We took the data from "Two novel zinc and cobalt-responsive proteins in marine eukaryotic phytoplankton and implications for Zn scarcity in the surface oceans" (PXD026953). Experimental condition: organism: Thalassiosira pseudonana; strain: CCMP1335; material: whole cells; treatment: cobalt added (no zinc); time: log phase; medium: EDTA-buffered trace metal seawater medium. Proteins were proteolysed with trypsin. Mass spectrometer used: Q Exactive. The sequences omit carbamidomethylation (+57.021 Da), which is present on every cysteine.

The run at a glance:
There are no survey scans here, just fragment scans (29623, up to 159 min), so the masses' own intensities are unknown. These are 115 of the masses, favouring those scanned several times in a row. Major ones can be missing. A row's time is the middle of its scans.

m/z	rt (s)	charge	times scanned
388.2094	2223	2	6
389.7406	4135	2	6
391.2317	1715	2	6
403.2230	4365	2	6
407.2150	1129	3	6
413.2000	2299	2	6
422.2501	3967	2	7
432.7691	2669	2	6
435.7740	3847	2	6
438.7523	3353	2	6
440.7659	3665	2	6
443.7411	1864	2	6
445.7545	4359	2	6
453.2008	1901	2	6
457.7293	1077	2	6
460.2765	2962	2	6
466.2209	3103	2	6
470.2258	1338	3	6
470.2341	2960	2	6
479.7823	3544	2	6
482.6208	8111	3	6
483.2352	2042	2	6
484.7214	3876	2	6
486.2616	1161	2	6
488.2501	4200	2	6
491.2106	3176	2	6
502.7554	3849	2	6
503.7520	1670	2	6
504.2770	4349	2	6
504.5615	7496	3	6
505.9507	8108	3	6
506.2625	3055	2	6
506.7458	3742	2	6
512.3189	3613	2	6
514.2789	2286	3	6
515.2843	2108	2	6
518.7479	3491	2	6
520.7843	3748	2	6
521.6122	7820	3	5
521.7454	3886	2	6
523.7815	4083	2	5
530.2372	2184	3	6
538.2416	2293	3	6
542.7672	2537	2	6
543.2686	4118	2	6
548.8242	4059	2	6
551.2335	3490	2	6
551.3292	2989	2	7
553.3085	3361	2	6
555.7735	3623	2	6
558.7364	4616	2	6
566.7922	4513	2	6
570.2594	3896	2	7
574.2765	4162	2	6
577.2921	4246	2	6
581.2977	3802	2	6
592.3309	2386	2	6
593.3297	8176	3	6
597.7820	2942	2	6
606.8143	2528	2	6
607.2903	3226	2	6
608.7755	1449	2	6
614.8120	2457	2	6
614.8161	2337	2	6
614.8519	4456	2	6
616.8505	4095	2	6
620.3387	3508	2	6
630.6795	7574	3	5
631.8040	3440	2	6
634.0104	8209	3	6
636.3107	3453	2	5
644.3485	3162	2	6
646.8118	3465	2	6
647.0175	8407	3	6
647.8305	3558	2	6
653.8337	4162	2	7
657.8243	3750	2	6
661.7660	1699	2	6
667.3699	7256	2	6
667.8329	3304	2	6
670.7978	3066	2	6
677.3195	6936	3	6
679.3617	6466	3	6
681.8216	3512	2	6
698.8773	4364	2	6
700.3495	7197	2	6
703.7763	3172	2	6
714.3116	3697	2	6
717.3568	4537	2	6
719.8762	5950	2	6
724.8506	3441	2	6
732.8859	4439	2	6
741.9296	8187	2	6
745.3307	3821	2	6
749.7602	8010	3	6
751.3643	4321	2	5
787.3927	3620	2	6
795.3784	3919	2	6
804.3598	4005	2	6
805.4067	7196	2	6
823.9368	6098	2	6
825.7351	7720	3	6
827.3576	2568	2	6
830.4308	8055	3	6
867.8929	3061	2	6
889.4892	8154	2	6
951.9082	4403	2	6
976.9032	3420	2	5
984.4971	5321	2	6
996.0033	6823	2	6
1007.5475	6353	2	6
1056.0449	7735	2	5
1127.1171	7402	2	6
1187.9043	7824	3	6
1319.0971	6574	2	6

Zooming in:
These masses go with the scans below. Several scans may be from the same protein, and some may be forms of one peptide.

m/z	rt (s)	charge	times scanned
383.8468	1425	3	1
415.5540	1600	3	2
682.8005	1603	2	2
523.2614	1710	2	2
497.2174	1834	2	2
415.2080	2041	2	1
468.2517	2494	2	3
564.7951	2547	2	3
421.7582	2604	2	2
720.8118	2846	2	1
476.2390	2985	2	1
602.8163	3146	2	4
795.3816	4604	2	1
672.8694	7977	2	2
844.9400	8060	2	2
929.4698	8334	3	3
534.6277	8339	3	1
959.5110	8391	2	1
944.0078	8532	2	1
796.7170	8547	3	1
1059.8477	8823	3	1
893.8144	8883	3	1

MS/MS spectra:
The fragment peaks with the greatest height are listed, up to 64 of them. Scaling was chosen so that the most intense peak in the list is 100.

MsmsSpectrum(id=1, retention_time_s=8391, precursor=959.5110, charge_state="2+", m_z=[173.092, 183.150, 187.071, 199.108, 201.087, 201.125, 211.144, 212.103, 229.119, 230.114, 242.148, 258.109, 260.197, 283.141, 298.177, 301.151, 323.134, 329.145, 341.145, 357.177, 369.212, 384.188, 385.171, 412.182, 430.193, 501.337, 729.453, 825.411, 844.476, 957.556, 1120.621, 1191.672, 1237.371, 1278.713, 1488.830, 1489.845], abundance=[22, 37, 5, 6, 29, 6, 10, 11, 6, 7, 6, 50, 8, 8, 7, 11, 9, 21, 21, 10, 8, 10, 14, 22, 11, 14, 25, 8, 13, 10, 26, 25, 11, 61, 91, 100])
Peak assignments:
- a2, 173.092
- internal PI-CO, 183.150
- internal EG, 187.071
- internal TP, 199.108
- b2, 201.087
- internal IS, 201.125
- internal PI, 211.144
- internal LD, 229.119
- a3, 230.114
- internal QI, 242.148
- b3, 258.109
- y2, 260.197
- internal PIS, 298.177
- a4, 301.151
- b4, 329.145
- internal IDQ, 357.177
- internal PISA, 369.212
- b5-H2O, 412.182
- b5, 430.193
- y4, 501.337
- y6, 729.453
- y7, 844.476
- y8, 957.556
- y9, 1120.621
- y10, 1191.672
- y11, 1278.713
- y13, 1488.830
- y13 M+1, 1489.845
Potential peptides:
  AEGATPISAYLDIDQIIK, 99%
Protein: Pyruvate carboxylase (THAPSDRAFT_269908, B8CE42, Thalassiosira pseudonana)

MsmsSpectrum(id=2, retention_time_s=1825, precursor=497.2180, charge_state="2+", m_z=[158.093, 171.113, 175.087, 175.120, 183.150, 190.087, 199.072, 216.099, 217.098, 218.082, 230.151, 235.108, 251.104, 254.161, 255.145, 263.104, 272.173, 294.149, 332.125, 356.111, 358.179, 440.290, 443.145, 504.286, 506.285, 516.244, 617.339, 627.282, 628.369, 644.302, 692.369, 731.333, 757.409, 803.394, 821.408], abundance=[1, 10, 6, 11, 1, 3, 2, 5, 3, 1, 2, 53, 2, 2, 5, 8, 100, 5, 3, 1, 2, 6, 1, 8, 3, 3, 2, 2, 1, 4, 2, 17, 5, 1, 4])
Peak assignments:
- y1-NH3, 158.093
- y1, 175.120
- internal SQ, 216.099
- a2, 235.108
- y2-H2O, 254.161
- y2-NH3, 255.145
- b2, 263.104
- y2, 272.173
- b3-H2O, 332.125
- y4, 516.244
- y5, 644.302
- y6, 731.333
Potential peptides:
  DFSQEDPR, 99%
Protein: Succinate--CoA ligase [ADP-forming] subunit beta, mitochondrial (SCS1, B8BS06, Thalassiosira pseudonana)

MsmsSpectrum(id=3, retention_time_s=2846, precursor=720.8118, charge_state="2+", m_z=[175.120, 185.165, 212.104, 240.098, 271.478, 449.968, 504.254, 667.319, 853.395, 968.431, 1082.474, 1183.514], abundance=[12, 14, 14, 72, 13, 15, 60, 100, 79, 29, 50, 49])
Peak assignments:
- y1, 175.120
- b2-H2O, 240.098
- y4, 504.254
- y5, 667.319
- y6, 853.395
- y7, 968.431
- y8, 1082.474
- y9, 1183.514
Potential peptides:
  EQTNDWYNTNR, 99%
Protein: Nuclear segregation protein (THAPSDRAFT_268519, B8BYF6, Thalassiosira pseudonana)

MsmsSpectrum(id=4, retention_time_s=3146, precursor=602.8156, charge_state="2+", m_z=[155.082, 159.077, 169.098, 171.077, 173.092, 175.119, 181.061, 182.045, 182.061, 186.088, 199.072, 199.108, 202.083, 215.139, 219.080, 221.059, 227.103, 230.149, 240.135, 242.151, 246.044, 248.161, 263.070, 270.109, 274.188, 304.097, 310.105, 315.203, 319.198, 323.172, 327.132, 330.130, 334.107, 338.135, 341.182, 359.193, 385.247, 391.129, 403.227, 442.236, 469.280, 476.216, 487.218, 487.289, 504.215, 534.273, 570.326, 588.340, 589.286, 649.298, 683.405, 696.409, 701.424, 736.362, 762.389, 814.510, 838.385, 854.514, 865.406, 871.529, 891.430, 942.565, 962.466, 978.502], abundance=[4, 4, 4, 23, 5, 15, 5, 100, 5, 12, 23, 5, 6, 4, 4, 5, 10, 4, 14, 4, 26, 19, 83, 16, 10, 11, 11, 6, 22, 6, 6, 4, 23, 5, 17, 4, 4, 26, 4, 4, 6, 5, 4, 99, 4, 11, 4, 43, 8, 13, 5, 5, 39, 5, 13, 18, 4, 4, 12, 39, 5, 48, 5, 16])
Peak assignments:
- internal AT-H2O, 155.082
- internal PA, 169.098
- internal AT, 173.092
- b2-CH4SO, 199.072
- internal TP, 199.108
- internal LT, 215.139
- internal M[+15.9949]A, 219.080
- y2-H2O, 230.149
- internal PAA, 240.135
- internal AGL, 242.151
- y2, 248.161
- b2, 263.070
- b3-CH4SO, 270.109
- y3, 319.198
- b4-CH4SO, 327.132
- b3, 334.107
- internal TPAA, 341.182
- internal GLLT, 385.247
- b4, 391.129
- y5-H2O, 469.280
- a5, 476.216
- y5, 487.289
- b5, 504.215
- y6-H2O, 570.326
- y6, 588.340
- y7-H2O, 683.405
- y7, 701.424
- y8, 814.510
- y9, 871.529
- y10, 942.565
Potential peptides:
  DM[+15.9949]AGLLTPAATK, 99%
Protein: Pyruvate carboxylase (THAPSDRAFT_269908, B8CE42, Thalassiosira pseudonana)

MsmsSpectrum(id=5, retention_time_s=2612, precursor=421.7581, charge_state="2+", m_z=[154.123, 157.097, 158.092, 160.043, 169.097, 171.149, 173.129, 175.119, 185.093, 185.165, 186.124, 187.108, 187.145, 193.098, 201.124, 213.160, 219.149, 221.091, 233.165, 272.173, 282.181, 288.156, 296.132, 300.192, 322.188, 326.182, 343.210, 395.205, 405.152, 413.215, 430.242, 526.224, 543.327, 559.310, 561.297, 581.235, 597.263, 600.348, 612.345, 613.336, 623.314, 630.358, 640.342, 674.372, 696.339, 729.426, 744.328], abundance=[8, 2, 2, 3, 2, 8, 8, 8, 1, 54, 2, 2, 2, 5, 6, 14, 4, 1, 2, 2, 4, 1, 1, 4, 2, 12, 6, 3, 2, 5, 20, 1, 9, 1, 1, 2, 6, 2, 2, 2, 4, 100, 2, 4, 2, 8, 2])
Peak assignments:
- internal SP-CO, 157.097
- y1-NH3, 158.092
- internal PA, 169.097
- internal SI-CO, 173.129
- y1, 175.119
- internal SP, 185.093
- a2, 185.165
- internal VS, 187.108
- internal SI, 201.124
- b2, 213.160
- b3-H2O, 282.181
- internal SIS, 288.156
- b3, 300.192
- y3-NH3, 326.182
- y3, 343.210
- y4-NH3, 413.215
- y4, 430.242
- y5, 543.327
- y6-H2O, 612.345
- y6-NH3, 613.336
- y6, 630.358
- y7, 729.426
Potential peptides:
  LVSISPAR, 99%
Protein: Pyruvate carboxylase (THAPSDRAFT_269908, B8CE42, Thalassiosira pseudonana)

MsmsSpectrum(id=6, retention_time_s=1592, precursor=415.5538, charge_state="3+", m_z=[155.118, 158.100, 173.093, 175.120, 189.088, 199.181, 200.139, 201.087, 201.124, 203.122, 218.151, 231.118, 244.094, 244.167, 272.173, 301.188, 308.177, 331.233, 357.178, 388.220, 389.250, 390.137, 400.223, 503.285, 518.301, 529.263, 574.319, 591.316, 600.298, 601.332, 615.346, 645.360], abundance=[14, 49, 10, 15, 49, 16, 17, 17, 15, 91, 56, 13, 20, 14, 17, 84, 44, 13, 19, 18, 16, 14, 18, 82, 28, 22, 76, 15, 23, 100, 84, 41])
Peak assignments:
- b2, 200.139
- y2-NH3, 201.124
- y2, 218.151
- internal AGD, 244.094
- y3, 331.233
- internal AGDL, 357.178
- b4, 400.223
- y5, 503.285
- b5, 529.263
- y6, 574.319
- b6, 600.298
- y7, 645.360
Potential peptides:
  AKAEEAAAGDLAK, 99%
Protein: RL13A, ribosomal protein 13A 60S large ribosomal subunit (RL13A, B8C0R3, Thalassiosira pseudonana)

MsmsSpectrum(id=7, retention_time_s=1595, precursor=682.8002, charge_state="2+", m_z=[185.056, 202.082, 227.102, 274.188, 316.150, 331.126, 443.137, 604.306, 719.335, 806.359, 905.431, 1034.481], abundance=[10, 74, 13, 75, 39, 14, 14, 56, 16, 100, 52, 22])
Peak assignments:
- b2-NH3, 185.056
- b2, 202.082
- y2, 274.188
- internal EVS, 316.150
- b3, 331.126
- b4-NH3, 443.137
- y6, 604.306
- y7, 719.335
- y8, 806.359
- y9, 905.431
- y10, 1034.481
Potential peptides:
  SNEEVSDGSADVR, 99%
Protein: Chlorophyll synthase (THAPSDRAFT_4748, B8C067, Thalassiosira pseudonana)

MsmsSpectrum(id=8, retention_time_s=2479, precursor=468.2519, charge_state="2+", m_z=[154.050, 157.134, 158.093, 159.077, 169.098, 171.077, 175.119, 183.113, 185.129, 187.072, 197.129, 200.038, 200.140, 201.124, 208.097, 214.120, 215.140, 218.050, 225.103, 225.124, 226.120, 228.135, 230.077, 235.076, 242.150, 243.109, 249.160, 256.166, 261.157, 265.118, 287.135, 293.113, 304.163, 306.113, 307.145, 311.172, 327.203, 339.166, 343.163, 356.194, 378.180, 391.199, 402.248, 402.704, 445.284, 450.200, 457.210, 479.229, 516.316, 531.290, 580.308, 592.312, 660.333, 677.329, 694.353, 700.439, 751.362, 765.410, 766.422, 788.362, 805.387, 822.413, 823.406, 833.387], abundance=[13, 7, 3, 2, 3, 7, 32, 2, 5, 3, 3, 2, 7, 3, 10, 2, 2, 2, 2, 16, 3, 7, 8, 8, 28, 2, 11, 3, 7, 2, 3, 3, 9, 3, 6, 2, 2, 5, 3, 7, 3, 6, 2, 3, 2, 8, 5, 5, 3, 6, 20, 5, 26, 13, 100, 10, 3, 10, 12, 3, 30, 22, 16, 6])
Peak assignments:
- y1-NH3, 158.093
- y1, 175.119
- internal NL-CO, 200.140
- b2-NH3, 225.124
- internal NL, 228.135
- b2, 242.150
- internal QN, 243.109
- internal YE-CO, 265.118
- y2-NH3, 287.135
- internal YE, 293.113
- y2, 304.163
- b3-NH3, 339.166
- b3, 356.194
- internal NLY, 391.199
- y6-H2O²⁺, 402.704
- y3-NH3, 450.200
- y4, 580.308
- y5-NH3, 677.329
- y5, 694.353
- y6-NH3, 805.387
- y6, 822.413
Potential peptides:
  LQNLYER, 90%
Protein: 40S ribosomal protein S6 (RS6, B8CCL8, Thalassiosira pseudonana)

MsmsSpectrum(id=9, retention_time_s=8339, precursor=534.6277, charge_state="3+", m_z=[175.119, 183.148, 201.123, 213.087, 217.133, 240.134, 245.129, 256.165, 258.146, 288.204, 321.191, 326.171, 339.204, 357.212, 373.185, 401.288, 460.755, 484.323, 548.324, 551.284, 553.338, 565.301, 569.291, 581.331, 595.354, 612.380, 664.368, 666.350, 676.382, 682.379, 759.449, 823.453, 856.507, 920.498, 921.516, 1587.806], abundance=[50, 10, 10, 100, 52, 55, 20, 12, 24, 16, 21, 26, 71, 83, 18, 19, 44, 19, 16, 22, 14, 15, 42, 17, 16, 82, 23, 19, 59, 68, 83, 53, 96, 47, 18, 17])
Peak assignments:
- y1, 175.119
- internal PD, 213.087
- internal PF-CO, 217.133
- b2-H2O, 240.134
- internal PF, 245.129
- b2, 258.146
- y2, 288.204
- internal PDI, 326.171
- b3-H2O, 339.204
- b3, 357.212
- internal PFQ, 373.185
- y3, 401.288
- y7²⁺, 460.755
- y4-CH4SO, 484.323
- y4, 548.324
- b5-H2O, 551.284
- b5, 569.291
- y5-CH4SO, 612.380
- b6-H2O, 664.368
- y5, 676.382
- b6, 682.379
- y6-CH4SO, 759.449
- y6, 823.453
- y7-CH4SO, 856.507
- y7, 920.498
Potential peptides:
  EKVPDIPFQM[+15.9949]LLR, 99%
Protein: Pyruvate carboxylase (THAPSDRAFT_269908, B8CE42, Thalassiosira pseudonana)

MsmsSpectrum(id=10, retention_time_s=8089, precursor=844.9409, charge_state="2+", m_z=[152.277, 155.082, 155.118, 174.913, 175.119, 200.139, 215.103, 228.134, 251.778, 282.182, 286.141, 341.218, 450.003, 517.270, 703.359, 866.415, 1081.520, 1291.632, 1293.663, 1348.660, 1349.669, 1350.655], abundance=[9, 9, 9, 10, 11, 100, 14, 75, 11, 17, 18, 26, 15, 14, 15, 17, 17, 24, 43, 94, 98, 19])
Peak assignments:
- internal GP, 155.082
- y1, 175.119
- a2, 200.139
- b2, 228.134
- b3, 341.218
- y4, 517.270
- y5, 703.359
- y6, 866.415
- y8, 1081.520
- y10, 1291.632
- y11, 1348.660
- y11 M+1, 1349.669
Potential peptides:
  NLIGPLNTYWENVR, 99%
Protein: Pyruvate carboxylase (THAPSDRAFT_269908, B8CE42, Thalassiosira pseudonana)

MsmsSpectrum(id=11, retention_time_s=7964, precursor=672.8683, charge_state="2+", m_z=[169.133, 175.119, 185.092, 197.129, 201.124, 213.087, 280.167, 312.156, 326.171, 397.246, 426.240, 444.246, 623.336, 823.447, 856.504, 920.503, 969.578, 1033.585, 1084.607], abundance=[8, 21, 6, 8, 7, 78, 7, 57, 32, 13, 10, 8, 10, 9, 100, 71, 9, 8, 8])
Relative to scan 9, this peptide measures about 257.14 Da lighter. Recurring here: scan 9's y1, y6 and y7. Moved by the same mass: that scan's b5 to 312.156 (b3 here).
Peak assignments:
- a2, 169.133
- y1, 175.119
- internal PD-CO, 185.092
- b2, 197.129
- internal PD, 213.087
- b3, 312.156
- internal PDI, 326.171
- y10²⁺, 623.336
- y6, 823.447
- y7-CH4SO, 856.504
- y7, 920.503
- y8, 1033.585
- y9-CH4SO, 1084.607
Potential peptides:
  VPDIPFQM[+15.9949]LLR, 95%
Protein: Pyruvate carboxylase (THAPSDRAFT_269908, B8CE42, Thalassiosira pseudonana)

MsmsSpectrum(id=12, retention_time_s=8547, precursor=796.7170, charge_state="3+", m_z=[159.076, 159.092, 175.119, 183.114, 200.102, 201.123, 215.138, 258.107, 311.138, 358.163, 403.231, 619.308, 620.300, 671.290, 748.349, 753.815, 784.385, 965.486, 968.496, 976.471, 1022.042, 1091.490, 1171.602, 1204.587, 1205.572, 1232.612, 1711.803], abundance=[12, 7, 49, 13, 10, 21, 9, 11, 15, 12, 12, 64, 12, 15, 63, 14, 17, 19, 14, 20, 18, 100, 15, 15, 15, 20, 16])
Peak assignments:
- internal SA, 159.076
- y1, 175.119
- internal LS-H2O, 183.114
- internal LS, 201.123
- internal EQ, 258.107
- internal EID, 358.163
- y3, 403.231
- y5, 619.308
- y6, 748.349
- b7, 784.385
- y8, 976.471
- y9, 1091.490
- y10, 1204.587
Potential peptides:
  LAEQNDILSAEIDDLESEVER, 90%
Protein: Uncharacterized protein (THAPSDRAFT_5419, B8C2V6, Thalassiosira pseudonana)

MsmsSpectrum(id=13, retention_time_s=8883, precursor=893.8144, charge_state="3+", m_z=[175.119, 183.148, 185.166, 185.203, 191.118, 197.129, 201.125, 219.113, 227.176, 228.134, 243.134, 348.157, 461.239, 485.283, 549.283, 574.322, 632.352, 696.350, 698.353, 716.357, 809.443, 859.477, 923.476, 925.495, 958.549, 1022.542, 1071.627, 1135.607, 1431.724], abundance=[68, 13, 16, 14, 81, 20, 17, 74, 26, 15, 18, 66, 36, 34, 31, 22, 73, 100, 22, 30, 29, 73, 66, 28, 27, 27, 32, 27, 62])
Peak assignments:
- y1, 175.119
- a2, 191.118
- b2, 219.113
- internal LL, 227.176
- internal LN, 228.134
- internal EL, 243.134
- b3, 348.157
- b4, 461.239
- y5-CH4SO, 485.283
- y5, 549.283
- b5, 574.322
- y6-CH4SO, 632.352
- y6, 696.350
- b13²⁺, 716.357
- y7, 809.443
- y8-CH4SO, 859.477
- y8, 923.476
- y9-CH4SO, 958.549
- y9, 1022.542
- y10-CH4SO, 1071.627
- b13, 1431.724
Potential peptides:
  AFELLNSDDKVQAILVNIFGGIM[+15.9949]R, 99%
Protein: Succinate--CoA ligase [ADP-forming] subunit beta, mitochondrial (SCS1, B8BS06, Thalassiosira pseudonana)

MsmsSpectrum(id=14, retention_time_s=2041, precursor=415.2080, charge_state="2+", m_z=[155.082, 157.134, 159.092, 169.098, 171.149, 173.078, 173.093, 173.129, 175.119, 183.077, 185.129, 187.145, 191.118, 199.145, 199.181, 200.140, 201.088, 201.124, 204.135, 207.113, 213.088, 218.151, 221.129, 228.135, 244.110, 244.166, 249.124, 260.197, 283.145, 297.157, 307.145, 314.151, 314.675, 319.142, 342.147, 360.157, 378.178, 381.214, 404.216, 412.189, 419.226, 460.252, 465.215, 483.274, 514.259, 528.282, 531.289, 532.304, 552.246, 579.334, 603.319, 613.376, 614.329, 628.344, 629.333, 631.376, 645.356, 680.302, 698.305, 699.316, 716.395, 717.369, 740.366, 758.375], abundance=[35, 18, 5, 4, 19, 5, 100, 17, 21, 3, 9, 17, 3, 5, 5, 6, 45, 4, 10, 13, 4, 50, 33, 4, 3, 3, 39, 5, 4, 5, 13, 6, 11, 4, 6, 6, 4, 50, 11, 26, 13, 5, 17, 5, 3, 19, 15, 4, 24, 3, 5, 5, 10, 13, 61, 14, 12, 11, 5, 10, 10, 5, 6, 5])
Peak assignments:
- a2, 173.093
- b2-H2O, 183.077
- y2-H2O, 200.140
- b2, 201.088
- y2-NH3, 201.124
- y2, 218.151
- y3, 381.214
- internal TFY, 412.189
- y4, 528.282
- y5, 629.333
- y6-H2O, 740.366
- y6, 758.375
Potential peptides:
  AETFYAK, 99%
Protein: RL13A, ribosomal protein 13A 60S large ribosomal subunit (RL13A, B8C0R3, Thalassiosira pseudonana)

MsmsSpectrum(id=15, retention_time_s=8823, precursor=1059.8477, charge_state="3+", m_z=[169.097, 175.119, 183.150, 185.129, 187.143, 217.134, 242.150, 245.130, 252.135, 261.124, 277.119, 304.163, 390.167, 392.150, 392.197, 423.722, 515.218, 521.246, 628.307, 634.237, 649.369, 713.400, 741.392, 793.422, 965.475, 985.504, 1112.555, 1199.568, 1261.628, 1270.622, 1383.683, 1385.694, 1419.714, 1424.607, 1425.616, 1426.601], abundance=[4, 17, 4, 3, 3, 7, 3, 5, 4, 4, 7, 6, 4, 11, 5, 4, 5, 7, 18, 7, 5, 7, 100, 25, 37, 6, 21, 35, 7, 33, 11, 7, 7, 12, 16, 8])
Peak assignments:
- y1, 175.119
- internal AL, 185.129
- internal PF-CO, 217.134
- internal PF, 245.130
- internal FE, 277.119
- y2, 304.163
- internal PFF, 392.197
- b4, 515.218
- b5, 628.307
- y5, 649.369
- a6, 713.400
- b6, 741.392
- y7, 793.422
- y9, 965.475
- b8, 985.504
- y10, 1112.555
- y11, 1199.568
- b10, 1261.628
- y12, 1270.622
- y13, 1383.683
- b12, 1419.714
Potential peptides:
  NREDLIPFFESASSEALASFGDGSVFVER selected as M+1, 99%
Protein: Pyruvate carboxylase (THAPSDRAFT_269908, B8CE42, Thalassiosira pseudonana)

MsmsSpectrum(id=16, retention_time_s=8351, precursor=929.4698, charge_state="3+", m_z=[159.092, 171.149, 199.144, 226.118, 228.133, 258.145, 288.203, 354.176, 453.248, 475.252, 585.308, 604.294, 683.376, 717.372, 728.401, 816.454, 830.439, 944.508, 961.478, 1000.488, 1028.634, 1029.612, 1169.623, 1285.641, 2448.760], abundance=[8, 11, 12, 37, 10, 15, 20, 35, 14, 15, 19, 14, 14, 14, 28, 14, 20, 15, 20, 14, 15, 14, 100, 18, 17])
Peak assignments:
- a2, 171.149
- b2, 199.144
- internal PQ, 226.118
- internal NL, 228.133
- y2-H2O, 258.145
- internal PQQ, 354.176
- internal PQQV, 453.248
- y4, 475.252
- y10²⁺, 585.308
- y5, 604.294
- b7, 683.376
- y6, 717.372
- y7, 816.454
- b8, 830.439
- y8, 944.508
- b9, 961.478
- y10, 1169.623
- y23-H2O²⁺, 1285.641
Potential peptides:
  VVGDLAQFMVSQNLDPQQVLEQAEK, 90%
Protein: Pyruvate carboxylase (THAPSDRAFT_269908, B8CE42, Thalassiosira pseudonana)

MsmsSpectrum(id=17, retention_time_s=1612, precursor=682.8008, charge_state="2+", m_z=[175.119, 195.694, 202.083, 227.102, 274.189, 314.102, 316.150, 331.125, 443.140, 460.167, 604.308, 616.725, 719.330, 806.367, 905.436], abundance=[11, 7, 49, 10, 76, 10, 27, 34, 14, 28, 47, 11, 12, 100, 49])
Same precursor as scan 7 and at about the same time. The peaks in common include scan 7's b2, b3, y2, y6, y7, y8 and y9.
Peak assignments:
- y1, 175.119
- b2, 202.083
- y2, 274.189
- b3-NH3, 314.102
- internal EVS, 316.150
- b3, 331.125
- b4-NH3, 443.140
- b4, 460.167
- y6, 604.308
- y7, 719.330
- y8, 806.367
- y9, 905.436
Potential peptides:
  SNEEVSDGSADVR, 99%
Protein: Chlorophyll synthase (THAPSDRAFT_4748, B8C067, Thalassiosira pseudonana)

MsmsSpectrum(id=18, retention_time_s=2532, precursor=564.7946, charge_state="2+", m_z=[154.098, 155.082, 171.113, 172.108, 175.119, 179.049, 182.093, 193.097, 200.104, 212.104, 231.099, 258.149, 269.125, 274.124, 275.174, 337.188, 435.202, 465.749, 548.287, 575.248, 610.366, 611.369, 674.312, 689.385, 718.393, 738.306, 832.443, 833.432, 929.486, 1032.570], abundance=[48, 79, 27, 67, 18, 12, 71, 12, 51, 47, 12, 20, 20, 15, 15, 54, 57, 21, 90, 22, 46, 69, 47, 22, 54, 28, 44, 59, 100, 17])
Peak assignments:
- internal GI, 171.113
- a2, 172.108
- b2-H2O, 182.093
- b2, 200.104
- internal PN, 212.104
- y2-NH3, 258.149
- internal PNG, 269.125
- internal LC, 274.124
- y2, 275.174
- y3, 435.202
- y4, 548.287
- y6, 718.393
- y7, 832.443
- y8, 929.486
Potential peptides:
  QAPNGILCQK, 99%
Protein: Succinate--CoA ligase [ADP-forming] subunit beta, mitochondrial (SCS1, B8BS06, Thalassiosira pseudonana)

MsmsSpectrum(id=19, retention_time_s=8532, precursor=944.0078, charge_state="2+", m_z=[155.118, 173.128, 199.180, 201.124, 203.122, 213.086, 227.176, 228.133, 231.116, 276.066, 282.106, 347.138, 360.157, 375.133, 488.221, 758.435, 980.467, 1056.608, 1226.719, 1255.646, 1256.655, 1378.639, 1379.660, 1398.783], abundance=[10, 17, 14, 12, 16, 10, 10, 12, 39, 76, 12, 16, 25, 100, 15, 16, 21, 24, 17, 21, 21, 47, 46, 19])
Peak assignments:
- internal II-CO, 199.180
- internal II, 227.176
- internal IN, 228.133
- b2, 276.066
- a3, 347.138
- b3, 375.133
- b4, 488.221
- y7, 758.435
- y10, 1056.608
- y12, 1226.719
- y14, 1398.783
Potential peptides:
  CDVIATGIINAAQEIGIK selected as M+1, 90%
Protein: Succinate--CoA ligase [ADP-forming] subunit beta, mitochondrial (SCS1, B8BS06, Thalassiosira pseudonana)

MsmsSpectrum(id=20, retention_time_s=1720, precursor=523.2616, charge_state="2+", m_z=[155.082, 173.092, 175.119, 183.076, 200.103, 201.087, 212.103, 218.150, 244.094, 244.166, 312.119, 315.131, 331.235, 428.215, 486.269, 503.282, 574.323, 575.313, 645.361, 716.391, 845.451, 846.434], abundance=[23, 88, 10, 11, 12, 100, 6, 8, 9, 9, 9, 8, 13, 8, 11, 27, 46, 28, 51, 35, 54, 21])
Relative to scan 6, this peptide measures about 199.13 Da lighter. Shared peaks include scan 6's y2, y3, y5, y6 and y7. Shifted by that mass: scan 6's b4 to 201.087 (b2 here).
Peak assignments:
- a2, 173.092
- b2-H2O, 183.076
- internal AAG, 200.103
- b2, 201.087
- y2, 218.150
- internal AGD, 244.094
- b3-H2O, 312.119
- internal AAGD, 315.131
- y3, 331.235
- y5, 503.282
- y6, 574.323
- y7, 645.361
- y8, 716.391
- y9, 845.451
Potential peptides:
  AEEAAAGDLAK, 99%
Protein: RL13A, ribosomal protein 13A 60S large ribosomal subunit (RL13A, B8C0R3, Thalassiosira pseudonana)

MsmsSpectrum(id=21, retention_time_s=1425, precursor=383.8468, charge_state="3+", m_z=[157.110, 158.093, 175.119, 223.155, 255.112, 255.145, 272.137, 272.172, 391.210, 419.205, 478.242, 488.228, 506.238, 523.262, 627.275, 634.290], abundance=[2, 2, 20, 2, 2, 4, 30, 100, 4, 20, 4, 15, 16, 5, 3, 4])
Compared with scan 2, the neutral mass is about 156.10 Da heavier. Shared peaks include scan 2's y1 and y2. Moved by the same mass: that scan's b2 to 419.205 (b3 here).
Peak assignments:
- y1-H2O, 157.110
- y1-NH3, 158.093
- y1, 175.119
- b2-NH3, 255.112
- y2-NH3, 255.145
- b2, 272.137
- y2, 272.172
- a3, 391.210
- b3, 419.205
- a4, 478.242
- b4-H2O, 488.228
- b4, 506.238
- y5-NH3, 627.275
- b5, 634.290
Potential peptides:
  RDFSQEDPR, 99%
Protein: Succinate--CoA ligase [ADP-forming] subunit beta, mitochondrial (SCS1, B8BS06, Thalassiosira pseudonana)

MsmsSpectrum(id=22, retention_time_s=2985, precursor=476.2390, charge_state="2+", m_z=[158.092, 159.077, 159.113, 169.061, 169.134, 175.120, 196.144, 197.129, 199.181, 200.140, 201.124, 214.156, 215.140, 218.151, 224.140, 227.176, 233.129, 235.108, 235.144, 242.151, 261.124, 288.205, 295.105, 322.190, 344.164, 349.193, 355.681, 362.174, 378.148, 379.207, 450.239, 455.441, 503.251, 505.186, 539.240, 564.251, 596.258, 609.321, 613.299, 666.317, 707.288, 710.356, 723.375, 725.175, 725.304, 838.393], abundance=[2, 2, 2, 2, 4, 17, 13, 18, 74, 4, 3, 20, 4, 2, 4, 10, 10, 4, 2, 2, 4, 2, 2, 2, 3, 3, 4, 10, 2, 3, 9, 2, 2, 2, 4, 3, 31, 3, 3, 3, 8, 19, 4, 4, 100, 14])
Peak assignments:
- y1-NH3, 158.092
- y1, 175.120
- a2, 199.181
- b2, 227.176
- y2, 322.190
- y3, 379.207
- y4, 539.240
- y5, 596.258
- y6-H2O, 707.288
- y6, 725.304
- y7, 838.393
Potential peptides:
  LIEGCGFR, 99%
Protein: Succinate--CoA ligase [ADP-forming] subunit beta, mitochondrial (SCS1, B8BS06, Thalassiosira pseudonana)

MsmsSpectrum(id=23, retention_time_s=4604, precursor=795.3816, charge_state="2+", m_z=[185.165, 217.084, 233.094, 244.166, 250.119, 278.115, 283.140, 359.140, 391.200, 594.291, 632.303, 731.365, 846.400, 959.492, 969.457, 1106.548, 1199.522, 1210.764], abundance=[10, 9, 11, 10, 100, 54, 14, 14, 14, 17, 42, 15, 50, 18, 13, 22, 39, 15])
Peak assignments:
- internal PAN, 283.140
- y7, 632.303
- y8, 731.365
- y9, 846.400
- y10, 959.492
- y11, 1106.548
Potential peptides:
  GGSPANFLDVGGGANEK, 90%
Protein: Succinate--CoA ligase [ADP-forming] subunit beta, mitochondrial (SCS1, B8BS06, Thalassiosira pseudonana)

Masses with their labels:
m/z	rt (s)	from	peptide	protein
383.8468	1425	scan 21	RDFSQEDPR	SCS1
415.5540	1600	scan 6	AKAEEAAAGDLAK	RL13A
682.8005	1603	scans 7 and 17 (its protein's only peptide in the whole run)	SNEEVSDGSADVR	Chlorophyll synthase (B8C067) (rests on one peptide)
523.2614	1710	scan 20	AEEAAAGDLAK	RL13A
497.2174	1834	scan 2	DFSQEDPR	SCS1
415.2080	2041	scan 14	AETFYAK	RL13A
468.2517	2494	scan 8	LQNLYER	RS6
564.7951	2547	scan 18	QAPNGILCQK	SCS1
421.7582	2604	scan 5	LVSISPAR	Pyruvate carboxylase (B8CE42)
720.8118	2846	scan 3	EQTNDWYNTNR	Nuclear segregation protein (B8BYF6)
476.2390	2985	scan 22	LIEGCGFR	SCS1
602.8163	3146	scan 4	DM[+15.9949]AGLLTPAATK	Pyruvate carboxylase (B8CE42)
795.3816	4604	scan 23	GGSPANFLDVGGGANEK	SCS1
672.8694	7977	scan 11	VPDIPFQM[+15.9949]LLR	Pyruvate carboxylase (B8CE42)
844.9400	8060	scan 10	NLIGPLNTYWENVR	Pyruvate carboxylase (B8CE42)
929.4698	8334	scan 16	VVGDLAQFMVSQNLDPQQVLEQAEK	Pyruvate carboxylase (B8CE42)
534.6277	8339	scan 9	EKVPDIPFQM[+15.9949]LLR	Pyruvate carboxylase (B8CE42)
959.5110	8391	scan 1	AEGATPISAYLDIDQIIK	Pyruvate carboxylase (B8CE42)
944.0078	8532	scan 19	CDVIATGIINAAQEIGIK selected as M+1	SCS1
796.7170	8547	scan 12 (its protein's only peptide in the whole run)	LAEQNDILSAEIDDLESEVER	Uncharacterized protein (B8C2V6) (rests on one peptide)
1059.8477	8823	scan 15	NREDLIPFFESASSEALASFGDGSVFVER selected as M+1	Pyruvate carboxylase (B8CE42)
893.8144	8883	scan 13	AFELLNSDDKVQAILVNIFGGIM[+15.9949]R	SCS1

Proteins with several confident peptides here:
- Scans 1, 4, 5, 9, 10, 11, 15 and 16: 8 peptides of Pyruvate carboxylase (THAPSDRAFT_269908, B8CE42, Thalassiosira pseudonana). These scans cover residues 49-66, 170-198, 609-621, 719-730, 806-819, 888-912 and 1040-1047 of its 1155 residues.
- Scans 2, 13, 18, 19, 21, 22 and 23: 7 peptides of Succinate--CoA ligase [ADP-forming] subunit beta, mitochondrial (SCS1, B8BS06, Thalassiosira pseudonana). These scans cover residues 98-107, 247-255, 294-310, 315-356 and 374-381 of its 419 residues.
- Scans 6, 14 and 20: 3 peptides of RL13A, ribosomal protein 13A 60S large ribosomal subunit (RL13A, B8C0R3, Thalassiosira pseudonana). These scans cover residues 164-170 and 179-191 of its 201 residues.